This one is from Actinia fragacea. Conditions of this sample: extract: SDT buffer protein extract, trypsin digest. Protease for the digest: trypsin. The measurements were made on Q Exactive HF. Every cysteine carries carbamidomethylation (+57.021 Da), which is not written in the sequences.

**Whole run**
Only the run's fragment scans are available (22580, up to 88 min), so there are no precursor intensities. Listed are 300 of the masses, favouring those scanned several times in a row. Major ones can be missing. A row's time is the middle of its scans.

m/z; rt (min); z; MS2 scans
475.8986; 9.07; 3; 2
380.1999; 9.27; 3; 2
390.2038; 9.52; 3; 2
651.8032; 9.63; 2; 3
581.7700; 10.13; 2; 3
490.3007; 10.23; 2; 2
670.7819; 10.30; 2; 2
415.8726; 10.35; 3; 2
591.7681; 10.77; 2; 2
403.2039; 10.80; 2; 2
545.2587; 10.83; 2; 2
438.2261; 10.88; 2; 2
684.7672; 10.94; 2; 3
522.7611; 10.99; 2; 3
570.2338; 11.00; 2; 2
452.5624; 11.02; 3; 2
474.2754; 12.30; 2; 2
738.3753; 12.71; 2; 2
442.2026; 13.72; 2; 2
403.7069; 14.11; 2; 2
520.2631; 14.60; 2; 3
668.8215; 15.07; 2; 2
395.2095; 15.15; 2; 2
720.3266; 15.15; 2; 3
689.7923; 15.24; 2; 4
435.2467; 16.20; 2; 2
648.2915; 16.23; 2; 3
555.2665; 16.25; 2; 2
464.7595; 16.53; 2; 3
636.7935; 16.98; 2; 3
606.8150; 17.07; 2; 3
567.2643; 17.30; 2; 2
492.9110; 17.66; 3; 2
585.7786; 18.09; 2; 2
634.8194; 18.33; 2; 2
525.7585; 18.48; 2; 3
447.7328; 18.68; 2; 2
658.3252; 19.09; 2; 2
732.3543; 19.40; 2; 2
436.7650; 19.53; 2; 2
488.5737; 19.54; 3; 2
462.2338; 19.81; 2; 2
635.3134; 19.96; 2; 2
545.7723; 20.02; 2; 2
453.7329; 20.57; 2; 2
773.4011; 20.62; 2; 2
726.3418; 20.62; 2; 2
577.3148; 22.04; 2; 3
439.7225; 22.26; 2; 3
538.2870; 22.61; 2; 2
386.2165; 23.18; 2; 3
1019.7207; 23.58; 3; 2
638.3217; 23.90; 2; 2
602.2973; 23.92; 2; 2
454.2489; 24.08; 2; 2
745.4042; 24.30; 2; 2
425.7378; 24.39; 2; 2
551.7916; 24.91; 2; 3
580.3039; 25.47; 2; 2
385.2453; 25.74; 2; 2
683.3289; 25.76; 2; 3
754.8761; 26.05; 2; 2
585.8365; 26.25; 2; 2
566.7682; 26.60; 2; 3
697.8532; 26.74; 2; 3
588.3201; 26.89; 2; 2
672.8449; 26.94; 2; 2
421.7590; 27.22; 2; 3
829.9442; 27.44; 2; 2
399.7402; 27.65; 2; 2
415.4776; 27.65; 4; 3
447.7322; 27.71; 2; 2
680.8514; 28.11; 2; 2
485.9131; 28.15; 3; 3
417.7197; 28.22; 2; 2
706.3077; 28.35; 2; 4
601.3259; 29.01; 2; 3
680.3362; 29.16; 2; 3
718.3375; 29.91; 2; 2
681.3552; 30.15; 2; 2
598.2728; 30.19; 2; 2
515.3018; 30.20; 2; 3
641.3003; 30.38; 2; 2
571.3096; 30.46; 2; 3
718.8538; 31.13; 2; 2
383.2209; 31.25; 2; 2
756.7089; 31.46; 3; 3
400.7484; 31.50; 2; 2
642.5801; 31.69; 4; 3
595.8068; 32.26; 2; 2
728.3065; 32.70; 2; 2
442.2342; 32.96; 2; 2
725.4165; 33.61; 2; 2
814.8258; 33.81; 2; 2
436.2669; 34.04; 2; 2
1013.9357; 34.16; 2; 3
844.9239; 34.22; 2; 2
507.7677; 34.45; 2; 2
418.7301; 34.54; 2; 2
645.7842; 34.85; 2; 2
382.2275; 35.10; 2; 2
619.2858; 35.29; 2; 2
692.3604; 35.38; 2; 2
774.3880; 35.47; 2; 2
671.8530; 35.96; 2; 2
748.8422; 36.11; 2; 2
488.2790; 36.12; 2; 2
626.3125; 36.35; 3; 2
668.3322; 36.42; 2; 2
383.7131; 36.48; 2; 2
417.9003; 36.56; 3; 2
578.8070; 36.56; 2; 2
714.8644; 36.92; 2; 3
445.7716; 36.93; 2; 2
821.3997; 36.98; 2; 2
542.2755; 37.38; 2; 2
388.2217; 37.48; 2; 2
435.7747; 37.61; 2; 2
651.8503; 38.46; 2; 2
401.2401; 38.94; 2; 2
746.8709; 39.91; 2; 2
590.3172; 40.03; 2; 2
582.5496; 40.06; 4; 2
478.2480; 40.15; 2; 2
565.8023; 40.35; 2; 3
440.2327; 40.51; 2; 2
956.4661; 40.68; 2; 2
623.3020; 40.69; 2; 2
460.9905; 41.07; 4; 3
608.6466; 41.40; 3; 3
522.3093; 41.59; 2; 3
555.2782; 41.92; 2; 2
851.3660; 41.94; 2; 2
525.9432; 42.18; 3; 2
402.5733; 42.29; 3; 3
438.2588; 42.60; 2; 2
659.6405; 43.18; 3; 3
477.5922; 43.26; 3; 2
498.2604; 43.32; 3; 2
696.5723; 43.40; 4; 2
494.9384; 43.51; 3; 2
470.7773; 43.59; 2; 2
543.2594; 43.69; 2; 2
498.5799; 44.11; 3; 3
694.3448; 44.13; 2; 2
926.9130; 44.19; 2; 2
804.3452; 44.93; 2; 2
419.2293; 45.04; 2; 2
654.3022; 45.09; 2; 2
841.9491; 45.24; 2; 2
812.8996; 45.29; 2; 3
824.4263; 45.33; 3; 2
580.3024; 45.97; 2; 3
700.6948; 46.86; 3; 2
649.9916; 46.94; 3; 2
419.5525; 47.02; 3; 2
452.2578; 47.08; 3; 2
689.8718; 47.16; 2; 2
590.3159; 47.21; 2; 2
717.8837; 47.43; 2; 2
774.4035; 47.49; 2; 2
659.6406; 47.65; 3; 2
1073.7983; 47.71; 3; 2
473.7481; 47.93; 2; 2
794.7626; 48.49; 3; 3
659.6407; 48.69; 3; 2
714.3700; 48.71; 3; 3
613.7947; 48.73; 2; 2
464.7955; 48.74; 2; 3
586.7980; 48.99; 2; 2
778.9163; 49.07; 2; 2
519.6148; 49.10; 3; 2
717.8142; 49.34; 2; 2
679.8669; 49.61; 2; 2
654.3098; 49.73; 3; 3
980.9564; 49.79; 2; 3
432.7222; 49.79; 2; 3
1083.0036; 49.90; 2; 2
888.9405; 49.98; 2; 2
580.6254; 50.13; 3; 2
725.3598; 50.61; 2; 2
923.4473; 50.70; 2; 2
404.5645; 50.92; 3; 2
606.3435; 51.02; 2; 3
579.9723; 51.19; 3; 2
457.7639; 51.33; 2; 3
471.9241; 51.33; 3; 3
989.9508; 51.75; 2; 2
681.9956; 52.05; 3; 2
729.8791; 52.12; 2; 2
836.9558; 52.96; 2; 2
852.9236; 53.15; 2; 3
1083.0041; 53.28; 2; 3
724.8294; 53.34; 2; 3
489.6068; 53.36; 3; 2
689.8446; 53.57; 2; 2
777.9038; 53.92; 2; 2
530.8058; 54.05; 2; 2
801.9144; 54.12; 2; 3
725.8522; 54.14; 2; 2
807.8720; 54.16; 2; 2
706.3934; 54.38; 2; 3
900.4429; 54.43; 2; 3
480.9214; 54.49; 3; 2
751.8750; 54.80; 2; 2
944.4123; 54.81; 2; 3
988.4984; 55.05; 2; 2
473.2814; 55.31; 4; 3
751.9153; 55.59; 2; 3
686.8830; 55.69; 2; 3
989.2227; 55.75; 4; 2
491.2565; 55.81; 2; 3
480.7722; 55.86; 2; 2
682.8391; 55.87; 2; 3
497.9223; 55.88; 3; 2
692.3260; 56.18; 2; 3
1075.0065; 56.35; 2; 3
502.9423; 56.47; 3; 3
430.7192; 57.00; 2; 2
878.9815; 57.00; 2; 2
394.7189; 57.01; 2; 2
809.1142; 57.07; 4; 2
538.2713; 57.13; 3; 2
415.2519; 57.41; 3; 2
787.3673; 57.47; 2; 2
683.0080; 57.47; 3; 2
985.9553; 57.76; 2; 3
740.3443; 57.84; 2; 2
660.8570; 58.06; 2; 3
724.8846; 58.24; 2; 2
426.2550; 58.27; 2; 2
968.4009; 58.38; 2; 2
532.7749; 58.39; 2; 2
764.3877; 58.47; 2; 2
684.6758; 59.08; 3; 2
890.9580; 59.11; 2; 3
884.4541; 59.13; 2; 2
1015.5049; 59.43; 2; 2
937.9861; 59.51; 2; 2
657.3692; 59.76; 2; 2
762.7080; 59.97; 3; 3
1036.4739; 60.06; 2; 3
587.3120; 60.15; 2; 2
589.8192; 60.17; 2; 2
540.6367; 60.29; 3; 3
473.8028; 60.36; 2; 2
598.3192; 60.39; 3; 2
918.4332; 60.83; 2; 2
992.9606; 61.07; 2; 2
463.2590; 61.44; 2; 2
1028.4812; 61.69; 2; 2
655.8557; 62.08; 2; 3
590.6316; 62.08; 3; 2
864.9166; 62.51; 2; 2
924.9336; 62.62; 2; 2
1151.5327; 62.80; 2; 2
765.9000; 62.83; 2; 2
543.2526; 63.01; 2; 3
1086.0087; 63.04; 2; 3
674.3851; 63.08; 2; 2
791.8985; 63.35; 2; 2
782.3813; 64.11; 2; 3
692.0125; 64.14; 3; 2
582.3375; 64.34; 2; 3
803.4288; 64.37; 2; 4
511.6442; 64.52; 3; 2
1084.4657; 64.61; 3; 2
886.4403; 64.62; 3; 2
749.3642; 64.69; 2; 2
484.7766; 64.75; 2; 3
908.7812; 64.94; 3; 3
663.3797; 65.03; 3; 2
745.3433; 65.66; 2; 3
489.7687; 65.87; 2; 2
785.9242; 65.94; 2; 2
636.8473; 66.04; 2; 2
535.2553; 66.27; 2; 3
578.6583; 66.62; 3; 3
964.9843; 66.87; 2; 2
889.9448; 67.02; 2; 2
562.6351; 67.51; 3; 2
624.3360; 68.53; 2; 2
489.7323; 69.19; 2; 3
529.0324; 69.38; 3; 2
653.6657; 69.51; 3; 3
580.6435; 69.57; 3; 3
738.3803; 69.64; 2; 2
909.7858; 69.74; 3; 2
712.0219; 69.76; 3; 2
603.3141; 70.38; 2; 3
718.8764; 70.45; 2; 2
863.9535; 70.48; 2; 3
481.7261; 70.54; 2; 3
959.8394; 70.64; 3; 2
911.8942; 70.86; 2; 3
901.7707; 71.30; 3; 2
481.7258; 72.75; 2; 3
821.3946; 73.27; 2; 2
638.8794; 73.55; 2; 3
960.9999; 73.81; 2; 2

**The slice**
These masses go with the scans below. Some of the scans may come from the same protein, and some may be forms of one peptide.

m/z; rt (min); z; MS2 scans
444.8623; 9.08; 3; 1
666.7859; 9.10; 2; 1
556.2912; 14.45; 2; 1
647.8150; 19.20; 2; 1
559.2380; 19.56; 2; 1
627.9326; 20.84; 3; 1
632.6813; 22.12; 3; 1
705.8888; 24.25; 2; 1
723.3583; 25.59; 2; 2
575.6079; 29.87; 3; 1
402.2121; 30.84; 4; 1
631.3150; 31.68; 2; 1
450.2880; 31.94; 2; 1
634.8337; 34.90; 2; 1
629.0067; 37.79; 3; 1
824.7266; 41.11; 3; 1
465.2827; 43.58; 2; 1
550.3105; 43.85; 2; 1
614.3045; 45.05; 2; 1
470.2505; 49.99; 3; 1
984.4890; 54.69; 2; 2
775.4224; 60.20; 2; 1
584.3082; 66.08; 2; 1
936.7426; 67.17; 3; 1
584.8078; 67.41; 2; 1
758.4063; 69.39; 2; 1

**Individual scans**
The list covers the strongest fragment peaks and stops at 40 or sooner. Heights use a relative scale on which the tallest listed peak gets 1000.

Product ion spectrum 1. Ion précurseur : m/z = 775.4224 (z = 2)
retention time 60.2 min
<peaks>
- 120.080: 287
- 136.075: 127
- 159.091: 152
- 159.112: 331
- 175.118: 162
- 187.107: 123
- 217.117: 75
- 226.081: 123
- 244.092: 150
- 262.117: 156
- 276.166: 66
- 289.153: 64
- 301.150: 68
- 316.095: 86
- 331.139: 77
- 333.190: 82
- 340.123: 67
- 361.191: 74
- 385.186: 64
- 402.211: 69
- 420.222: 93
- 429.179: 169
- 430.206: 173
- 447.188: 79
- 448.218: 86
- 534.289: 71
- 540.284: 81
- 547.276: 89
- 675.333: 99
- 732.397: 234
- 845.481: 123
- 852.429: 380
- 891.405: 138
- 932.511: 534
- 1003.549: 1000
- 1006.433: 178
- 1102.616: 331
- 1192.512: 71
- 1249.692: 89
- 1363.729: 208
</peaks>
Best candidate: SVGGFVASLNQTLTR, probability 0.99
Peak labels: 1003.549 [y9], 932.511 [y8], 159.112 [a2], 1102.616 [y10], 120.080 [imm. F], 732.397 [y6], 1363.729 [y13], 430.206 [b5-H2O], 175.118 [y1], 262.117 [int. GGF], 187.107 [b2], 845.481 [y7], 420.222 [a5], 1249.692 [y11], 448.218 [b5], 301.150 [b4], 276.166 [y2]
Apparently also in the isolation window: ENNWDDTGAWWR, charge 2, m/z 775.33; its peaks: 244.092 [b2], 547.276 [y3], 675.333 [y5], 891.405 [y7], 1006.433 [y8], 1192.512 [y9]

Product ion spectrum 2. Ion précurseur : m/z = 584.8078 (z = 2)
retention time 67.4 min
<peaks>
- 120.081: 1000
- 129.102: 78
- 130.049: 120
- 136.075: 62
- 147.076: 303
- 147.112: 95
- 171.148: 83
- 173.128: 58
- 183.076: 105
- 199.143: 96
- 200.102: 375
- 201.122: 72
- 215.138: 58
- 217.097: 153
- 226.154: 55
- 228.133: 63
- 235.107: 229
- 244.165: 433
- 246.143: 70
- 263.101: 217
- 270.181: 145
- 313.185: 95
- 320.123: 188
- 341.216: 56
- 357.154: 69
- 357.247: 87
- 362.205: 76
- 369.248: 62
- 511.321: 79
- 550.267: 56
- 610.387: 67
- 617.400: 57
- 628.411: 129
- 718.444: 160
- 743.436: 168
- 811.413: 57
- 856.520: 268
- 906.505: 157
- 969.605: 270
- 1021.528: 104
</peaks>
Best candidate: FDGMTLFLPK, probability 0.99
Peak labels: 120.081 [imm. F], 244.165 [y2], 235.107 [a2], 263.101 [b2], 320.123 [b3], 718.444 [y6], 906.505 [y8], 1021.528 [y9], 147.112 [y1], 357.247 [y3], 129.102 [y1-H2O], 362.205 [int. TLF], 215.138 [int. TL], 617.400 [y5], 226.154 [y2-H2O]

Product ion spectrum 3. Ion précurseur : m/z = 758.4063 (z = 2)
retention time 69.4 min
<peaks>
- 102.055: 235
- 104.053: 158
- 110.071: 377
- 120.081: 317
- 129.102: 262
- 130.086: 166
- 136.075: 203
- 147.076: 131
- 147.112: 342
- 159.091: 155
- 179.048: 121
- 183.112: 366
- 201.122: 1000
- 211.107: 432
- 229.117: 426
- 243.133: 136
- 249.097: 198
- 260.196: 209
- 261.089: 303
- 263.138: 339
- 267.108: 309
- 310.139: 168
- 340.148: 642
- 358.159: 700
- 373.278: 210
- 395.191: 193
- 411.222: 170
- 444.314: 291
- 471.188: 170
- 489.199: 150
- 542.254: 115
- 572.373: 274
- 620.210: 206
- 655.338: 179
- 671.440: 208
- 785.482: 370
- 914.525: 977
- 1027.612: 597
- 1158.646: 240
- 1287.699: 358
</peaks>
Best candidate: EVEMIENVQALLK, probability 0.99
Peak labels: 201.122 [a2], 914.525 [y8], 358.159 [b3], 340.148 [b3-H2O], 1027.612 [y9], 211.107 [b2-H2O], 229.117 [b2], 785.482 [y7], 1287.699 [y11], 147.112 [y1], 261.089 [int. EM], 444.314 [y4], 572.373 [y5], 129.102 [y1-H2O], 1158.646 [y10], 102.055 [a1], 373.278 [y3], 260.196 [y2], 671.440 [y6], 471.188 [b4-H2O], 130.086 [y1-NH3], 104.053 [imm. M], 489.199 [b4], 243.133 [int. IE]

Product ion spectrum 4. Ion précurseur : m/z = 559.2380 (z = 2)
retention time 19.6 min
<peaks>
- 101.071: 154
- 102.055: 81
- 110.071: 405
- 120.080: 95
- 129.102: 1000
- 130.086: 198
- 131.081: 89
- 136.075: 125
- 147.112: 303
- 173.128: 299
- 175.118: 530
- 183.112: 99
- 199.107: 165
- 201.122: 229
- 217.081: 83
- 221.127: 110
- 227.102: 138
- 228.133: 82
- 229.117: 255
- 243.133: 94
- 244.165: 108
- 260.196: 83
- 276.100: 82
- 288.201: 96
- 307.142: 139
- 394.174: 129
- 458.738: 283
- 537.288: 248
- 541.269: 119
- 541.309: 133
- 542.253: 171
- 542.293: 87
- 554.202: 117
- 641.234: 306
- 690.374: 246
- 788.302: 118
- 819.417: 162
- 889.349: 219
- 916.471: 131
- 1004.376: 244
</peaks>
Best candidate: IDTFSCSCK, probability 0.99
Peak labels: 129.102 [y1-H2O], 641.234 [y5], 147.112 [y1], 229.117 [b2], 1004.376 [y8], 201.122 [a2], 889.349 [y7], 130.086 [y1-NH3], 307.142 [y2], 394.174 [y3], 788.302 [y6], 554.202 [y4], 120.080 [imm. F]

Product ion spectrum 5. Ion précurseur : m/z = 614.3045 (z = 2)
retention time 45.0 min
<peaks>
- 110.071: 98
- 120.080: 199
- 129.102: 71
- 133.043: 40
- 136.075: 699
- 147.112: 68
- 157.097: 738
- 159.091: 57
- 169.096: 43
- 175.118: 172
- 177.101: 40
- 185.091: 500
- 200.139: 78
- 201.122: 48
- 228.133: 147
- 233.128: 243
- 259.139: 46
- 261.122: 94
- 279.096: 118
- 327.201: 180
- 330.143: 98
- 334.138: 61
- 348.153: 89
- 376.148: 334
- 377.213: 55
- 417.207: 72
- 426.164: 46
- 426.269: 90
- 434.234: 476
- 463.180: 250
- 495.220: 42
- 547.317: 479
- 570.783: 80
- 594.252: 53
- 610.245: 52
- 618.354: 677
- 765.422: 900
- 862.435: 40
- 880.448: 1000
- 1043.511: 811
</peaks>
Best candidate: SPYDFAIGTTR, probability 0.99
Peak labels: 880.448 [y8], 765.422 [y7], 1043.511 [y9], 157.097 [a2], 136.075 [imm. Y], 618.354 [y6], 185.091 [b2], 547.317 [y5], 434.234 [y4], 376.148 [int. PYD], 463.180 [b4], 233.128 [int. PY-CO], 120.080 [imm. F], 175.118 [y1], 279.096 [int. YD], 330.143 [b3-H2O], 261.122 [int. PY], 348.153 [b3], 570.783 [y10^2+], 417.207 [y4-NH3], 334.138 [int. DFA], 377.213 [y3], 594.252 [int. PYDFA], 610.245 [b5], 259.139 [y2-NH3], 426.164 [int. YDF], 862.435 [y8-H2O]

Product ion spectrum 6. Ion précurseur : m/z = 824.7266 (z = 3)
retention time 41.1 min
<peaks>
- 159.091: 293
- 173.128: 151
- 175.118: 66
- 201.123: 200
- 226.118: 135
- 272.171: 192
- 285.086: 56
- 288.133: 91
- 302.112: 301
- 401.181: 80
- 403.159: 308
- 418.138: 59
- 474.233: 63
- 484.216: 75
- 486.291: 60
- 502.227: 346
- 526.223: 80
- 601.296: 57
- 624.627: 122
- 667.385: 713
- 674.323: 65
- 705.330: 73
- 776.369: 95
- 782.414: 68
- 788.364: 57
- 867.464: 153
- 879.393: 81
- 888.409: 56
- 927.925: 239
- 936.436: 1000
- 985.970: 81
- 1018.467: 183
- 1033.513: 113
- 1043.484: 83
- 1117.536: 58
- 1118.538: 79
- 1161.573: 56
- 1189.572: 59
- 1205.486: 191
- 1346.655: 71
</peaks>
Best candidate: VTWDVPQANDNAQNHDPNALPR, probability 0.99
Peak labels: 936.436 [y17^2+], 667.385 [y6], 502.227 [b4], 403.159 [int. TWD], 302.112 [int. WD], 159.091 [imm. W], 927.925 [y17-NH3^2+], 201.123 [b2], 272.171 [y2], 173.128 [a2], 226.118 [int. PQ], 1033.513 [y9], 288.133 [int. TW], 1043.484 [y19^2+], 985.970 [y18^2+], 879.393 [y16-NH3^2+], 526.223 [int. PQAND], 401.181 [int. WDV], 484.216 [b4-H2O], 1346.655 [y12], 782.414 [y7], 175.118 [y1], 474.233 [a4], 601.296 [b5], 788.364 [y14^2+], 1161.573 [y10]
Apparently also in the isolation window: IGCEAVNQAACDLAR, charge 2, m/z 824.38; its peaks: 705.330 [y6], 776.369 [y7], 1018.467 [y9], 1117.536 [y10]

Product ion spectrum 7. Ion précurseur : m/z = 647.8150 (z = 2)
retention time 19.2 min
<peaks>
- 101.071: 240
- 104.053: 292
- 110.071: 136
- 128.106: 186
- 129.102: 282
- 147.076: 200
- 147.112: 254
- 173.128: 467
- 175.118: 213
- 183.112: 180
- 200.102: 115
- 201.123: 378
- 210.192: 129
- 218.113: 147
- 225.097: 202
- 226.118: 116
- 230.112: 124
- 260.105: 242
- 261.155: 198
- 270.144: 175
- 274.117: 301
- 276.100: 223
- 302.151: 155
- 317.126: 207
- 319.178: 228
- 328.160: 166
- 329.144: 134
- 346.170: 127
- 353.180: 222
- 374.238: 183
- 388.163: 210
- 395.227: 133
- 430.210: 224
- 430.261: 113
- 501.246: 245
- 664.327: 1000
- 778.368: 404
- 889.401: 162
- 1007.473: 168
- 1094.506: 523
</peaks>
Best candidate: VTSTQNPGDTFK, probability 0.99
Peak labels: 664.327 [y6], 1094.506 [y10], 173.128 [a2], 778.368 [y7], 201.123 [b2], 129.102 [y1-H2O], 147.112 [y1], 101.071 [imm. Q], 183.112 [b2-H2O], 270.144 [b3-H2O], 1007.473 [y9], 889.401 [y8-NH3], 395.227 [y3], 230.112 [int. TQ]

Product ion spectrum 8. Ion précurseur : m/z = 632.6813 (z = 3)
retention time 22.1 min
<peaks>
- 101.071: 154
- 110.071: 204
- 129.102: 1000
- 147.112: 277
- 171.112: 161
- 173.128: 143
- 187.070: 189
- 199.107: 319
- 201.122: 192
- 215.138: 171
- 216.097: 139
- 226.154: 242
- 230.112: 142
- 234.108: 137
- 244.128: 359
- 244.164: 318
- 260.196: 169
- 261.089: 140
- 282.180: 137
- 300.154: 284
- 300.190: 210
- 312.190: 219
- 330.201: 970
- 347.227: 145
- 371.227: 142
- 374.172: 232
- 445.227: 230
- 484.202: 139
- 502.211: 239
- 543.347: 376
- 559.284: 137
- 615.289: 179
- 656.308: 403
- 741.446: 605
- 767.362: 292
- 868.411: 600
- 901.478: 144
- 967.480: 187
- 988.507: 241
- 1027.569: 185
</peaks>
Best candidate: KNEPKPTISCPTPVTVK, probability 0.90
Peak labels: 129.102 [y1-H2O], 330.201 [y3-NH3], 741.446 [y7], 656.308 [int. PTISCP], 543.347 [y5], 147.112 [y1], 988.507 [y9], 312.190 [int. PTI], 300.190 [int. VTV], 215.138 [y4-NH3^2+], 347.227 [y3], 901.478 [y8], 371.227 [y7^2+], 282.180 [int. VTV-H2O]

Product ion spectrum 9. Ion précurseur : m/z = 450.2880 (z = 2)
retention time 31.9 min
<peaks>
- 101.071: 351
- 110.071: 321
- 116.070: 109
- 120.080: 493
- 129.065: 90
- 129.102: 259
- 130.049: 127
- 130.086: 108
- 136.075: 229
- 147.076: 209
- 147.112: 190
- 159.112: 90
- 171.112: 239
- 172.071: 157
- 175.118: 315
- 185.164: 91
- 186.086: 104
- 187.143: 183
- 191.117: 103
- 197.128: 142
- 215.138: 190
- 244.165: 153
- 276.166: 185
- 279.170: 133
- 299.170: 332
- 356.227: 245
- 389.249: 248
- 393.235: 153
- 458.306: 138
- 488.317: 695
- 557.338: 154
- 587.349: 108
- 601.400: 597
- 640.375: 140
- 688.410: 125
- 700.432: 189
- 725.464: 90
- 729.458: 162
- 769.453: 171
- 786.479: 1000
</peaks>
Best candidate: IGQIVLTR, probability 0.99
Peak labels: 786.479 [y7], 488.317 [y4], 601.400 [y5], 101.071 [imm. Q], 299.170 [b3], 175.118 [y1], 389.249 [y3], 356.227 [y6-H2O^2+], 171.112 [b2], 215.138 [int. LT], 276.166 [y2], 187.143 [int. LT-CO], 769.453 [y7-NH3], 729.458 [y6], 197.128 [int. LT-H2O], 186.086 [int. GQ]

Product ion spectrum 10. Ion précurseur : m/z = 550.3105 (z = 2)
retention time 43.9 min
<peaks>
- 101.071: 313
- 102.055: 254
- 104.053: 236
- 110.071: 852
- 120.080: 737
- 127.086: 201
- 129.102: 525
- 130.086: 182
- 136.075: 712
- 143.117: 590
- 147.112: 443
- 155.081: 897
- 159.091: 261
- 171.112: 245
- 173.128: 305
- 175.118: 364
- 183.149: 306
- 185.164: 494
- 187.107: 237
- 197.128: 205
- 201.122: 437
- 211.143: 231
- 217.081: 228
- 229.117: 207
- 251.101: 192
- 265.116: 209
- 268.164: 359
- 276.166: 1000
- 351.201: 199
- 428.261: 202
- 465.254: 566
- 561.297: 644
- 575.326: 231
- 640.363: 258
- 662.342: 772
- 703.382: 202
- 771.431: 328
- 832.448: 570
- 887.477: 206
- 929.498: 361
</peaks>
Best candidate: GIPGITGIDTR, probability 0.99
Peak labels: 276.166 [y2], 662.342 [y6], 561.297 [y5], 143.117 [a2], 832.448 [y8], 465.254 [y9^2+], 175.118 [y1], 929.498 [y9], 268.164 [b3], 171.112 [b2]

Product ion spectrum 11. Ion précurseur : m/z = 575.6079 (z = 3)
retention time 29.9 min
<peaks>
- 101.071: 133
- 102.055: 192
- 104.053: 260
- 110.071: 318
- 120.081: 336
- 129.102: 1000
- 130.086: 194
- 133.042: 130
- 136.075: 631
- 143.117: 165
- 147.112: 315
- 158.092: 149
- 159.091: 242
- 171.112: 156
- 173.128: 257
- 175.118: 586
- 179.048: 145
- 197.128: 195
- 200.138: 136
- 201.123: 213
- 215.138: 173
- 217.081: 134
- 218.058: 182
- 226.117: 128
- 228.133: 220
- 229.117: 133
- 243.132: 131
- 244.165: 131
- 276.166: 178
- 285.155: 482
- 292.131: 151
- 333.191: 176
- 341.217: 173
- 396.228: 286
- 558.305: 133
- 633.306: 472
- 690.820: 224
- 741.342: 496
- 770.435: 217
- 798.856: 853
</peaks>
Best candidate: not identified

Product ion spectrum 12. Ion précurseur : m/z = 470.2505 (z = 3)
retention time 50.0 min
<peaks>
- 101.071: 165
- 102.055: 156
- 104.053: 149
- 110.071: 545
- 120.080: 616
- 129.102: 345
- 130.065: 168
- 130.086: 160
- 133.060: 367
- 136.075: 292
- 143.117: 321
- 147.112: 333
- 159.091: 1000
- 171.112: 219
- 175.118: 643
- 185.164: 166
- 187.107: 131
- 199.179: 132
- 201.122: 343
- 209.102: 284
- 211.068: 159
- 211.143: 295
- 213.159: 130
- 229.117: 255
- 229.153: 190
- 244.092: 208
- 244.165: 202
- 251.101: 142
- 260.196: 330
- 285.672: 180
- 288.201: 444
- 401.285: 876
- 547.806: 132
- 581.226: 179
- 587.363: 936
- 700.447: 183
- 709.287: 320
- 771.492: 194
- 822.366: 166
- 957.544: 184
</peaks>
Best candidate: DQAHEQLWLLR, probability 0.99
Peak labels: 159.091 [imm. W], 587.363 [y4], 401.285 [y3], 175.118 [y1], 110.071 [imm. H], 288.201 [y2], 709.287 [b6], 209.102 [int. AH], 244.092 [b2], 957.544 [y7], 700.447 [y5], 285.672 [y4-NH3^2+], 581.226 [b5], 822.366 [b7], 101.071 [imm. Q], 102.055 [imm. E], 547.806 [y8^2+]

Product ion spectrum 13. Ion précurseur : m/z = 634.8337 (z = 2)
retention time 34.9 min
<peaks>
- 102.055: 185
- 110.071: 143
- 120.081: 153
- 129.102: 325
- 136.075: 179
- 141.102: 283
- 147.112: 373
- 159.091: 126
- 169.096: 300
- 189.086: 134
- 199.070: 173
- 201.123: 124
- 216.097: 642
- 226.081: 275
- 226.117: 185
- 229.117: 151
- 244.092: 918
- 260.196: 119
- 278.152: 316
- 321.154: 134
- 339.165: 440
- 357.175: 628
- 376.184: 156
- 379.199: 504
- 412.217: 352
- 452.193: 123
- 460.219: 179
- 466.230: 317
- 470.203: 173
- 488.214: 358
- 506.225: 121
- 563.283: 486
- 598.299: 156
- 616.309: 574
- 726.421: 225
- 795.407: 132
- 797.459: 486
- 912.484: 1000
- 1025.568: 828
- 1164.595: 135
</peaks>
Best candidate: NELDANRPQIV, probability 0.80; none of these, probability 0.20
Peak labels: 912.484 [y8], 244.092 [b2], 1025.568 [y9], 216.097 [a2], 357.175 [b3], 797.459 [y7], 339.165 [b3-H2O], 226.081 [b2-H2O], 726.421 [y6], 102.055 [imm. E], 226.117 [int. PQ], 229.117 [int. LD], 201.123 [int. LD-CO]

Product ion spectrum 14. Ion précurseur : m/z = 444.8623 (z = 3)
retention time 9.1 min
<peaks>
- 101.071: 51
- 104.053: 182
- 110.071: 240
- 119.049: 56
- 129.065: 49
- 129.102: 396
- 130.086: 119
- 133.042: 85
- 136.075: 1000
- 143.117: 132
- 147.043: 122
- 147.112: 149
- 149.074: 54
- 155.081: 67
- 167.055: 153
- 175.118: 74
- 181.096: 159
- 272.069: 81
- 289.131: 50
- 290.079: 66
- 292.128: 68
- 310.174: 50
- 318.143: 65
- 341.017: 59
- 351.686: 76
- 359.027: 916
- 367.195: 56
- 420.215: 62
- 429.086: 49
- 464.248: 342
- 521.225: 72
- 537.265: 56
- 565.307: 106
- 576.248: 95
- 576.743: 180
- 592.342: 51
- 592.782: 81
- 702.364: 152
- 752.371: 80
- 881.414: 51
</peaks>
Best candidate: YQCECKPGYK, probability 0.99
Peak labels: 136.075 [imm. Y], 129.102 [y1-H2O], 464.248 [y4], 576.743 [y9-NH3^2+], 147.112 [y1], 130.086 [y1-NH3], 576.248 [y9-H2O^2+], 133.042 [imm. C(cam)], 752.371 [y6], 521.225 [y8^2+], 292.128 [b2], 318.143 [int. PGY], 367.195 [y3], 592.342 [y5], 881.414 [y7], 101.071 [imm. Q], 310.174 [y2]

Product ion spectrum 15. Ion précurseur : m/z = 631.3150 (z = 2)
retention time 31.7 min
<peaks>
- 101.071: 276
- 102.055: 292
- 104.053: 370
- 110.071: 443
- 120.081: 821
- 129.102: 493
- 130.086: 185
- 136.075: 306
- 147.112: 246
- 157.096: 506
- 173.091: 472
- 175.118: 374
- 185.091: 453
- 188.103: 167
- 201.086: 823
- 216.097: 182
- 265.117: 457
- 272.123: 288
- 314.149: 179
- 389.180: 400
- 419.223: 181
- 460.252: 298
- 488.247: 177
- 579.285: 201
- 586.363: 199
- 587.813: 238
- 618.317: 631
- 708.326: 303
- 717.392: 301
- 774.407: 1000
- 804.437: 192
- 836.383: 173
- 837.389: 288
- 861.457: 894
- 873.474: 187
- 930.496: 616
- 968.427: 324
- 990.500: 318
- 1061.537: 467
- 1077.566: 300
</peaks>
Best candidate: AEAEGSMQALVR, probability 0.99
Peak labels: 861.457 [y8], 201.086 [b2], 173.091 [a2], 1061.537 [y10], 175.118 [y1], 104.053 [imm. M], 990.500 [y9], 102.055 [imm. E], 272.123 [b3], 101.071 [imm. Q], 586.363 [y5], 804.437 [y7]

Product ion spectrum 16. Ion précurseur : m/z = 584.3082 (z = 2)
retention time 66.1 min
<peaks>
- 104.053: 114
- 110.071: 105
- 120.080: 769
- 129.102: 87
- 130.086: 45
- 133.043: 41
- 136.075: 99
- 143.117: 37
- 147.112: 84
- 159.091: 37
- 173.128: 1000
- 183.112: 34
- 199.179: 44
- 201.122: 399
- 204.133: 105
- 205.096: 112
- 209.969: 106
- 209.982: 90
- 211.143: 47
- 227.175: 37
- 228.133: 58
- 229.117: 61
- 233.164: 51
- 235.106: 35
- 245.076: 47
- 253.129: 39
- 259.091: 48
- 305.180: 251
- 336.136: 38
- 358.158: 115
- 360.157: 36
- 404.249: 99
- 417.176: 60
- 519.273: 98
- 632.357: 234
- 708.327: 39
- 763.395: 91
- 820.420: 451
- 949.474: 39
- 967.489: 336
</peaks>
Best candidate: SLFGMLDVTGK, probability 0.99
Peak labels: 173.128 [a2], 120.080 [imm. F], 820.420 [y8], 201.122 [b2], 967.489 [y9], 305.180 [y3], 632.357 [y6], 104.053 [imm. M], 205.096 [int. FG], 204.133 [y2], 404.249 [y4], 519.273 [y5], 763.395 [y7], 129.102 [y1-H2O], 147.112 [y1], 229.117 [int. LD], 417.176 [int. GMLD], 130.086 [y1-NH3], 949.474 [y9-H2O], 336.136 [int. FGM], 360.157 [int. MLD], 183.112 [b2-H2O]

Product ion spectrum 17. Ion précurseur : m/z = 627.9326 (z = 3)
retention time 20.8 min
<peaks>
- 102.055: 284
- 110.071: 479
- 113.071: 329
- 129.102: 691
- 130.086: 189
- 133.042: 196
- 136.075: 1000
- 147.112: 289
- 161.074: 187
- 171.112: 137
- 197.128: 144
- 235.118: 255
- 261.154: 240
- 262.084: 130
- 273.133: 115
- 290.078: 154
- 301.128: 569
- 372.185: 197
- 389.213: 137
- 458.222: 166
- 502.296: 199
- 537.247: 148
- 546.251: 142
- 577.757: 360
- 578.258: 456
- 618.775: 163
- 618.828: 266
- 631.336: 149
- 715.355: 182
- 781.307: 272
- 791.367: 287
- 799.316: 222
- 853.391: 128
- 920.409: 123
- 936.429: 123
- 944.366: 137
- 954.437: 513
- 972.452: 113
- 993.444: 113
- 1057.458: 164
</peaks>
Best candidate: TTEHDAGSYECEIQNK, probability 0.99
Peak labels: 136.075 [imm. Y], 129.102 [y1-H2O], 110.071 [imm. H], 147.112 [y1], 791.367 [y6], 102.055 [imm. E], 781.307 [b8-H2O], 261.154 [y2], 799.316 [b8], 502.296 [y4], 372.185 [y3-NH3], 133.042 [imm. C(cam)], 130.086 [y1-NH3], 631.336 [y5], 389.213 [y3], 944.366 [b9-H2O], 920.409 [y7]

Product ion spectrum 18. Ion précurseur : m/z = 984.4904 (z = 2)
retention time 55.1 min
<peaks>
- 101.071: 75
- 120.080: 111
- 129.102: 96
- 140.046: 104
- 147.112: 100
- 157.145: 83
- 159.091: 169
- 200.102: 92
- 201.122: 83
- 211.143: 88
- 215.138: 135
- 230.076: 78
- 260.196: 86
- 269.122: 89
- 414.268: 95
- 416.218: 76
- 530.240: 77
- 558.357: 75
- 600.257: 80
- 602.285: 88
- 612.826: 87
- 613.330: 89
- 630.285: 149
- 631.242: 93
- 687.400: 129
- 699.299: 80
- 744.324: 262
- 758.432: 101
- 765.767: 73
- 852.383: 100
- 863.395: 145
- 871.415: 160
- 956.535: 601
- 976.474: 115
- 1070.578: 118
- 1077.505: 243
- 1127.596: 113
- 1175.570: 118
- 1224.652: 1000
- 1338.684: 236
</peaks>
Best candidate: ITDGGWNPGNPTAEANLLK, probability 0.99
Peak labels: 1224.652 [y12], 956.535 [y9], 744.324 [b7], 1338.684 [y13], 159.091 [imm. W], 630.285 [b6], 215.138 [b2], 687.400 [y6], 1070.578 [y10], 1127.596 [y11], 758.432 [y7], 147.112 [y1], 129.102 [y1-H2O], 613.330 [y12^2+ M+1], 269.122 [int. NPG], 602.285 [a6], 612.826 [y12^2+], 260.196 [y2], 230.076 [int. DGG], 558.357 [y5]

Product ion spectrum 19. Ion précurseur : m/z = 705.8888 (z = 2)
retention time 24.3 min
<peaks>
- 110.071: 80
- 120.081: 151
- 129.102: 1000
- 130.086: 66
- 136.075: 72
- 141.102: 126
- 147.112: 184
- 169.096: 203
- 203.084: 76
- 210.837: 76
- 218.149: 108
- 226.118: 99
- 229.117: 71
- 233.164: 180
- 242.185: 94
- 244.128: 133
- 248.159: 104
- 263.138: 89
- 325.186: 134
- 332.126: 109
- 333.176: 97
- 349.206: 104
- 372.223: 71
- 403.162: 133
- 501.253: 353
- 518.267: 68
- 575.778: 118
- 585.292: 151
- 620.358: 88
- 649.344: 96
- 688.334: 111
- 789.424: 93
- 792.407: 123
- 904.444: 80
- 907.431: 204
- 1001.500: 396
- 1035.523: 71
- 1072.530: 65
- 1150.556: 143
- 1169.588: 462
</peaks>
Best candidate: IKPAPDGFGGPVQK, probability 0.99
Peak labels: 129.102 [y1-H2O], 1169.588 [y12], 1001.500 [y10], 501.253 [y10^2+], 147.112 [y1], 585.292 [y12^2+], 120.081 [imm. F], 325.186 [int. PVQ], 649.344 [y13^2+], 242.185 [b2], 789.424 [y8], 904.444 [y9], 130.086 [y1-NH3], 1072.530 [y11]

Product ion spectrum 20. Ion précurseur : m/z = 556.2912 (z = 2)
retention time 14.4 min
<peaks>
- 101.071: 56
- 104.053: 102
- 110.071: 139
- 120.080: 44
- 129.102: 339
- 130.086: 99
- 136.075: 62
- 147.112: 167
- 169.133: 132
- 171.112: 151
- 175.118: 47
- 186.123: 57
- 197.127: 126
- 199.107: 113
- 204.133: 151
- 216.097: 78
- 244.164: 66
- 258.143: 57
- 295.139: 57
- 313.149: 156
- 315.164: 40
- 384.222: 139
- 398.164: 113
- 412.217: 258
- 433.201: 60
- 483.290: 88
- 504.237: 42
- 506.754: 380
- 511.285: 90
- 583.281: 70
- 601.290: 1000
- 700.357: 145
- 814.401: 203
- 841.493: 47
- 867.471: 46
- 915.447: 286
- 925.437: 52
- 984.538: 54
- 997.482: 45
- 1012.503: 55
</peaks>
Best candidate: VPTNVPANDGK, probability 0.99
Peak labels: 601.290 [y6], 506.754 [y10^2+], 129.102 [y1-H2O], 915.447 [y9], 412.217 [b4], 814.401 [y8], 147.112 [y1], 313.149 [int. PTN], 204.133 [y2], 171.112 [int. PT-CO], 700.357 [y7], 384.222 [a4], 169.133 [a2], 197.127 [b2], 398.164 [int. PAND], 199.107 [int. PT], 130.086 [y1-NH3], 511.285 [b5], 483.290 [a5], 216.097 [int. TN], 583.281 [y6-H2O], 433.201 [y4], 186.123 [y2-H2O], 295.139 [int. PTN-H2O], 1012.503 [y10], 504.237 [y5], 315.164 [int. TNV]

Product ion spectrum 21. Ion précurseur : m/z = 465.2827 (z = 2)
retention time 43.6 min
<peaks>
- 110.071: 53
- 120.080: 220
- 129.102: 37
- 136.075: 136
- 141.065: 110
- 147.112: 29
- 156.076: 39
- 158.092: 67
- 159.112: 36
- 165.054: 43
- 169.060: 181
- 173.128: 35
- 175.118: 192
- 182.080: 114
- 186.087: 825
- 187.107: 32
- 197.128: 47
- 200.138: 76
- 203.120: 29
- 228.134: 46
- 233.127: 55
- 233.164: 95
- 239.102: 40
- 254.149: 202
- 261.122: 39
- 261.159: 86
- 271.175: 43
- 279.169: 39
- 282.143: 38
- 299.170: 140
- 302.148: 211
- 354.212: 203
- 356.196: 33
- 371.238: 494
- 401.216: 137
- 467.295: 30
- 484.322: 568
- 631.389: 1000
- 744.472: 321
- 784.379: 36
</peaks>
Best candidate: ANIFIPVR, probability 0.99
Peak labels: 631.389 [y5], 186.087 [b2], 484.322 [y4], 371.238 [y3], 744.472 [y6], 120.080 [imm. F], 354.212 [y3-NH3], 175.118 [y1], 169.060 [b2-NH3], 299.170 [b3], 233.164 [int. IF-CO], 261.159 [int. IF], 200.138 [int. NI-CO], 158.092 [a2], 197.128 [int. PV], 228.134 [int. NI], 271.175 [a3], 282.143 [b3-NH3], 467.295 [y4-NH3]

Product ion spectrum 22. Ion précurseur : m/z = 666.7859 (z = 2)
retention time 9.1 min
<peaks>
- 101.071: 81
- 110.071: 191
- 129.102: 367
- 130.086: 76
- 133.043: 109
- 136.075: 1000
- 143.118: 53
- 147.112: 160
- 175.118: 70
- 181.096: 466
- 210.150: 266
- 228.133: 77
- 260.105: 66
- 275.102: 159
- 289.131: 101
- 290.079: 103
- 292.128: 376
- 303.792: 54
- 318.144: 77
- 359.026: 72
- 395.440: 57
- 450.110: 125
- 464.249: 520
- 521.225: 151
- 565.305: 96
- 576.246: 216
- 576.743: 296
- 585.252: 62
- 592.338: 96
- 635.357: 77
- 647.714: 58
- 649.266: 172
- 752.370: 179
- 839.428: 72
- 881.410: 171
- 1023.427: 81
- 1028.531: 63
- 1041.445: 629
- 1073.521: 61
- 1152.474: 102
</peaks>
Same neutral mass as scan 14, in a different charge state and at about the same time. Recurring here: scan 14's b2, y1, y4, y5, y6, y7 and y8^2+.
Best candidate: YQCECKPGYK, probability 0.99
Peak labels: 136.075 [imm. Y], 1041.445 [y8], 464.249 [y4], 292.128 [b2], 129.102 [y1-H2O], 576.743 [y9-NH3^2+], 576.246 [y9-H2O^2+], 752.370 [y6], 881.410 [y7], 147.112 [y1], 275.102 [b2-NH3], 521.225 [y8^2+], 450.110 [int. CEC], 133.043 [imm. C(cam)], 290.079 [int. CE], 1152.474 [y9-NH3], 289.131 [int. CK], 592.338 [y5], 1023.427 [y8-H2O], 101.071 [imm. Q], 318.144 [int. PGY], 130.086 [y1-NH3], 585.252 [y9^2+]

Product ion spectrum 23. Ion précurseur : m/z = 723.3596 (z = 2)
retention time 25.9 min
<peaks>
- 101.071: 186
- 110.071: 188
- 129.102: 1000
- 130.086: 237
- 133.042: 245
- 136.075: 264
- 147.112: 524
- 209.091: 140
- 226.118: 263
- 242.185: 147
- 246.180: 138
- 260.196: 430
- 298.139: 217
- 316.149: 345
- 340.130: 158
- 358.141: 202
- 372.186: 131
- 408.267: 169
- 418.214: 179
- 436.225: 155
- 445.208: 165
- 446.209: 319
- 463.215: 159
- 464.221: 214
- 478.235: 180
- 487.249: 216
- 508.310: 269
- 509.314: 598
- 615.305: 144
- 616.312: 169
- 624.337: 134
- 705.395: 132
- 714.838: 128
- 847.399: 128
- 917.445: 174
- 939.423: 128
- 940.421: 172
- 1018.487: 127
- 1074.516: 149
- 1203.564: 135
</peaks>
Best candidate: NKENLEDDIEVK, probability 0.90
Peak labels: 129.102 [y1-H2O], 147.112 [y1], 226.118 [b2-NH3], 130.086 [y1-NH3], 1074.516 [y9], 246.180 [y2], 1203.564 [y10], 372.186 [b3], 847.399 [y7], 714.838 [precursor-NH3^2+]

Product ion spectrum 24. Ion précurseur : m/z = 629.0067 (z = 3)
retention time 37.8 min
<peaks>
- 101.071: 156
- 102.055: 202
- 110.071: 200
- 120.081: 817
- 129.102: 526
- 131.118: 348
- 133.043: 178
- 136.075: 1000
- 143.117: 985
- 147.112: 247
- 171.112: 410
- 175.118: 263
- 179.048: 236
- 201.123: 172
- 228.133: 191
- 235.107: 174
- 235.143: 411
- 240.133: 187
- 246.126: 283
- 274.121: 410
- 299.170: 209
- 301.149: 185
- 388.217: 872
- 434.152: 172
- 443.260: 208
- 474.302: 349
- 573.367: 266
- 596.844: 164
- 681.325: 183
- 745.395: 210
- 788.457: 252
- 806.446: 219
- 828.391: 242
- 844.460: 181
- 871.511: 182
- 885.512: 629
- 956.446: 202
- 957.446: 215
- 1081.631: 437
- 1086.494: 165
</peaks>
Best candidate: LCCLEKPVPSQVIVSR, probability 0.99
Peak labels: 885.512 [y8], 1081.631 [y10], 274.121 [b2], 474.302 [y4], 246.126 [a2], 573.367 [y5], 175.118 [y1], 788.457 [y7], 806.446 [y14^2+], 443.260 [y8^2+], 102.055 [imm. E], 133.043 [imm. C(cam)], 434.152 [b3], 101.071 [imm. Q]

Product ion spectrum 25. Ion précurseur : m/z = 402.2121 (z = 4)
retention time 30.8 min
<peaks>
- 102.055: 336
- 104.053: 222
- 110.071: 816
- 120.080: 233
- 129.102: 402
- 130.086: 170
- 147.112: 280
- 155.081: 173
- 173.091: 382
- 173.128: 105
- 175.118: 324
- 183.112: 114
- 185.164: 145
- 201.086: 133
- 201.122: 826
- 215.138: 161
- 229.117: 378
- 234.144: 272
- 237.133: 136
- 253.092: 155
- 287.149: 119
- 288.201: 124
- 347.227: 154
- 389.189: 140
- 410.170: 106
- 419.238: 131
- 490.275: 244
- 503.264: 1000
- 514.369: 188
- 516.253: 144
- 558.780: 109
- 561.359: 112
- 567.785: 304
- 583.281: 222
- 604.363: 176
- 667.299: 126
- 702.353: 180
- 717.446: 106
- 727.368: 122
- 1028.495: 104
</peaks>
Best candidate: IDLVHDSVENHLSK, probability 0.99
Peak labels: 201.122 [a2], 110.071 [imm. H], 129.102 [y1-H2O], 229.117 [b2], 102.055 [imm. E], 147.112 [y1], 234.144 [y2], 583.281 [y10^2+], 130.086 [y1-NH3], 347.227 [y3], 389.189 [y10^3+], 727.368 [y6], 1028.495 [y9]

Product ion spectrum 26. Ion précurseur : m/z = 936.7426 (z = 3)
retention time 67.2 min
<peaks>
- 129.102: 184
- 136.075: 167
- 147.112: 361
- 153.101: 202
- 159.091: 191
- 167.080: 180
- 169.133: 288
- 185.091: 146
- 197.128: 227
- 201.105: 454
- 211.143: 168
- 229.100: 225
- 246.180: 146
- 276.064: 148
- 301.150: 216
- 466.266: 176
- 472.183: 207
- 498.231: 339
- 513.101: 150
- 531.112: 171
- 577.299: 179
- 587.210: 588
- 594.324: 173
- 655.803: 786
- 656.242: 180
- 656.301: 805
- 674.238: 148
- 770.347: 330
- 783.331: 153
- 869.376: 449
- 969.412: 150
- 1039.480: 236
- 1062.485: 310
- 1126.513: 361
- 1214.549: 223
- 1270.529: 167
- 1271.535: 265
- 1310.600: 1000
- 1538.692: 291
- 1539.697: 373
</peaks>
Best candidate: WDPVPDCVDSVPMPSSGICDQGYVK, probability 0.90
Peak labels: 1310.600 [y12], 656.301 [y12^2+ M+1], 655.803 [y12^2+], 587.210 [int. PDCVD], 201.105 [int. PM-CO], 869.376 [y7], 1539.697 [y14 M+1], 147.112 [y1], 1126.513 [y10], 498.231 [b4], 1538.692 [y14], 169.133 [int. PV-CO], 1039.480 [y9], 197.128 [int. PV], 229.100 [int. PM], 472.183 [int. VPDC], 159.091 [imm. W], 129.102 [y1-H2O], 167.080 [int. PS-H2O], 577.299 [y5-NH3], 466.266 [y4], 594.324 [y5], 136.075 [imm. Y], 1270.529 [b11], 969.412 [b8], 276.064 [int. DC], 674.238 [int. PDCVDS], 185.091 [int. PS], 246.180 [y2]

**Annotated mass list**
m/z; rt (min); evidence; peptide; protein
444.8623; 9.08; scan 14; YQCECKPGYK; Sushi, von Willebrand factor type A, EGF and pentraxin domain-containing protein 1-like (A0A6P8HQJ9)
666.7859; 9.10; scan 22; YQCECKPGYK; Sushi, von Willebrand factor type A, EGF and pentraxin domain-containing protein 1-like (A0A6P8HQJ9)
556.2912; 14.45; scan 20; VPTNVPANDGK; Sushi, von Willebrand factor type A, EGF and pentraxin domain-containing protein 1-like (A0A6P8HQJ9)
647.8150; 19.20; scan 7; VTSTQNPGDTFK; Sushi, von Willebrand factor type A, EGF and pentraxin domain-containing protein 1-like (A0A6P8HQJ9)
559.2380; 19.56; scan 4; IDTFSCSCK; Sushi, von Willebrand factor type A, EGF and pentraxin domain-containing protein 1-like (A0A6P8HQJ9)
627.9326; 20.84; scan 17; TTEHDAGSYECEIQNK; Sushi, von Willebrand factor type A, EGF and pentraxin domain-containing protein 1-like (A0A6P8HQJ9)
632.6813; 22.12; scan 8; KNEPKPTISCPTPVTVK; Sushi, von Willebrand factor type A, EGF and pentraxin domain-containing protein 1-like (A0A6P8HQJ9)
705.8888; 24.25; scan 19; IKPAPDGFGGPVQK; Sushi, von Willebrand factor type A, EGF and pentraxin domain-containing protein 1-like (A0A6P8HQJ9)
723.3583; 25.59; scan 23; NKENLEDDIEVK; Tektin (A0A6P8IIY5)
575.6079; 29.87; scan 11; unknown; -
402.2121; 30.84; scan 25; IDLVHDSVENHLSK; Tektin (A0A6P8IIY5)
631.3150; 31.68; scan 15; AEAEGSMQALVR; Tektin (A0A6P8IIY5)
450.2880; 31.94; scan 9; IGQIVLTR; Piwi-like protein 1 (A0A6P8HSQ4)
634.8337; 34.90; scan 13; NELDANRPQIV (uncertain); Piwi-like protein 1 (A0A6P8HSQ4), if the peptide is right
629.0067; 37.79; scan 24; LCCLEKPVPSQVIVSR; Piwi-like protein 1 (A0A6P8HSQ4)
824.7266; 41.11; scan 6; VTWDVPQANDNAQNHDPNALPR; Sushi, von Willebrand factor type A, EGF and pentraxin domain-containing protein 1-like (A0A6P8HQJ9)
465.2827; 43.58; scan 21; ANIFIPVR; Sushi, von Willebrand factor type A, EGF and pentraxin domain-containing protein 1-like (A0A6P8HQJ9)
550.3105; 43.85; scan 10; GIPGITGIDTR; CAD protein-like isoform X1 (A0A6P8J8Y9)
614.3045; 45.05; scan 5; SPYDFAIGTTR; Sushi, von Willebrand factor type A, EGF and pentraxin domain-containing protein 1-like (A0A6P8HQJ9)
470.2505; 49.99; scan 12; DQAHEQLWLLR; Tektin (A0A6P8IIY5)
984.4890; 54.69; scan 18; ITDGGWNPGNPTAEANLLK; Sushi, von Willebrand factor type A, EGF and pentraxin domain-containing protein 1-like (A0A6P8HQJ9)
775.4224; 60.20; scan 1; SVGGFVASLNQTLTR; Piwi-like protein 1 (A0A6P8HSQ4)
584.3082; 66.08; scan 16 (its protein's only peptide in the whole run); SLFGMLDVTGK; EF-hand calcium-binding domain-containing protein 10-like (A0A6P8IH60) (rests on one peptide)
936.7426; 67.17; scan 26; WDPVPDCVDSVPMPSSGICDQGYVK; Sushi, von Willebrand factor type A, EGF and pentraxin domain-containing protein 1-like (A0A6P8HQJ9)
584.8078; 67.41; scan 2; FDGMTLFLPK; Piwi-like protein 1 (A0A6P8HSQ4)
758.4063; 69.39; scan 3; EVEMIENVQALLK; Tektin (A0A6P8IIY5)

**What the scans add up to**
- Scans 1, 2, 9 and 24: 4 peptides of Piwi-like protein 1 (LOC116294737, A0A6P8HSQ4, Actinia tenebrosa). These scans cover residues 189-198, 334-341, 605-620 and 674-688 of its 899 residues. Scan 13 may belong here too.
- Scans 3, 12, 15, 23 and 25: 5 peptides of Tektin (LOC116301753, A0A6P8IIY5, Actinia tenebrosa). These scans cover residues 204-230, 234-244 and 435-458 of its 481 residues.
- Scans 4, 5, 6, 7, 8, 14, 17, 18, 19, 20, 21, 22 and 26: 12 peptides of Sushi, von Willebrand factor type A, EGF and pentraxin domain-containing protein 1-like (LOC116291852, A0A6P8HQJ9, Actinia tenebrosa). These scans cover residues 115-122, 500-509, 651-667, 773-784, 863-887, 1042-1055, 1075-1090, 1283-1301, 1657-1678, 1688-1698, 2327-2335 and 2503-2513 of its 3515 residues.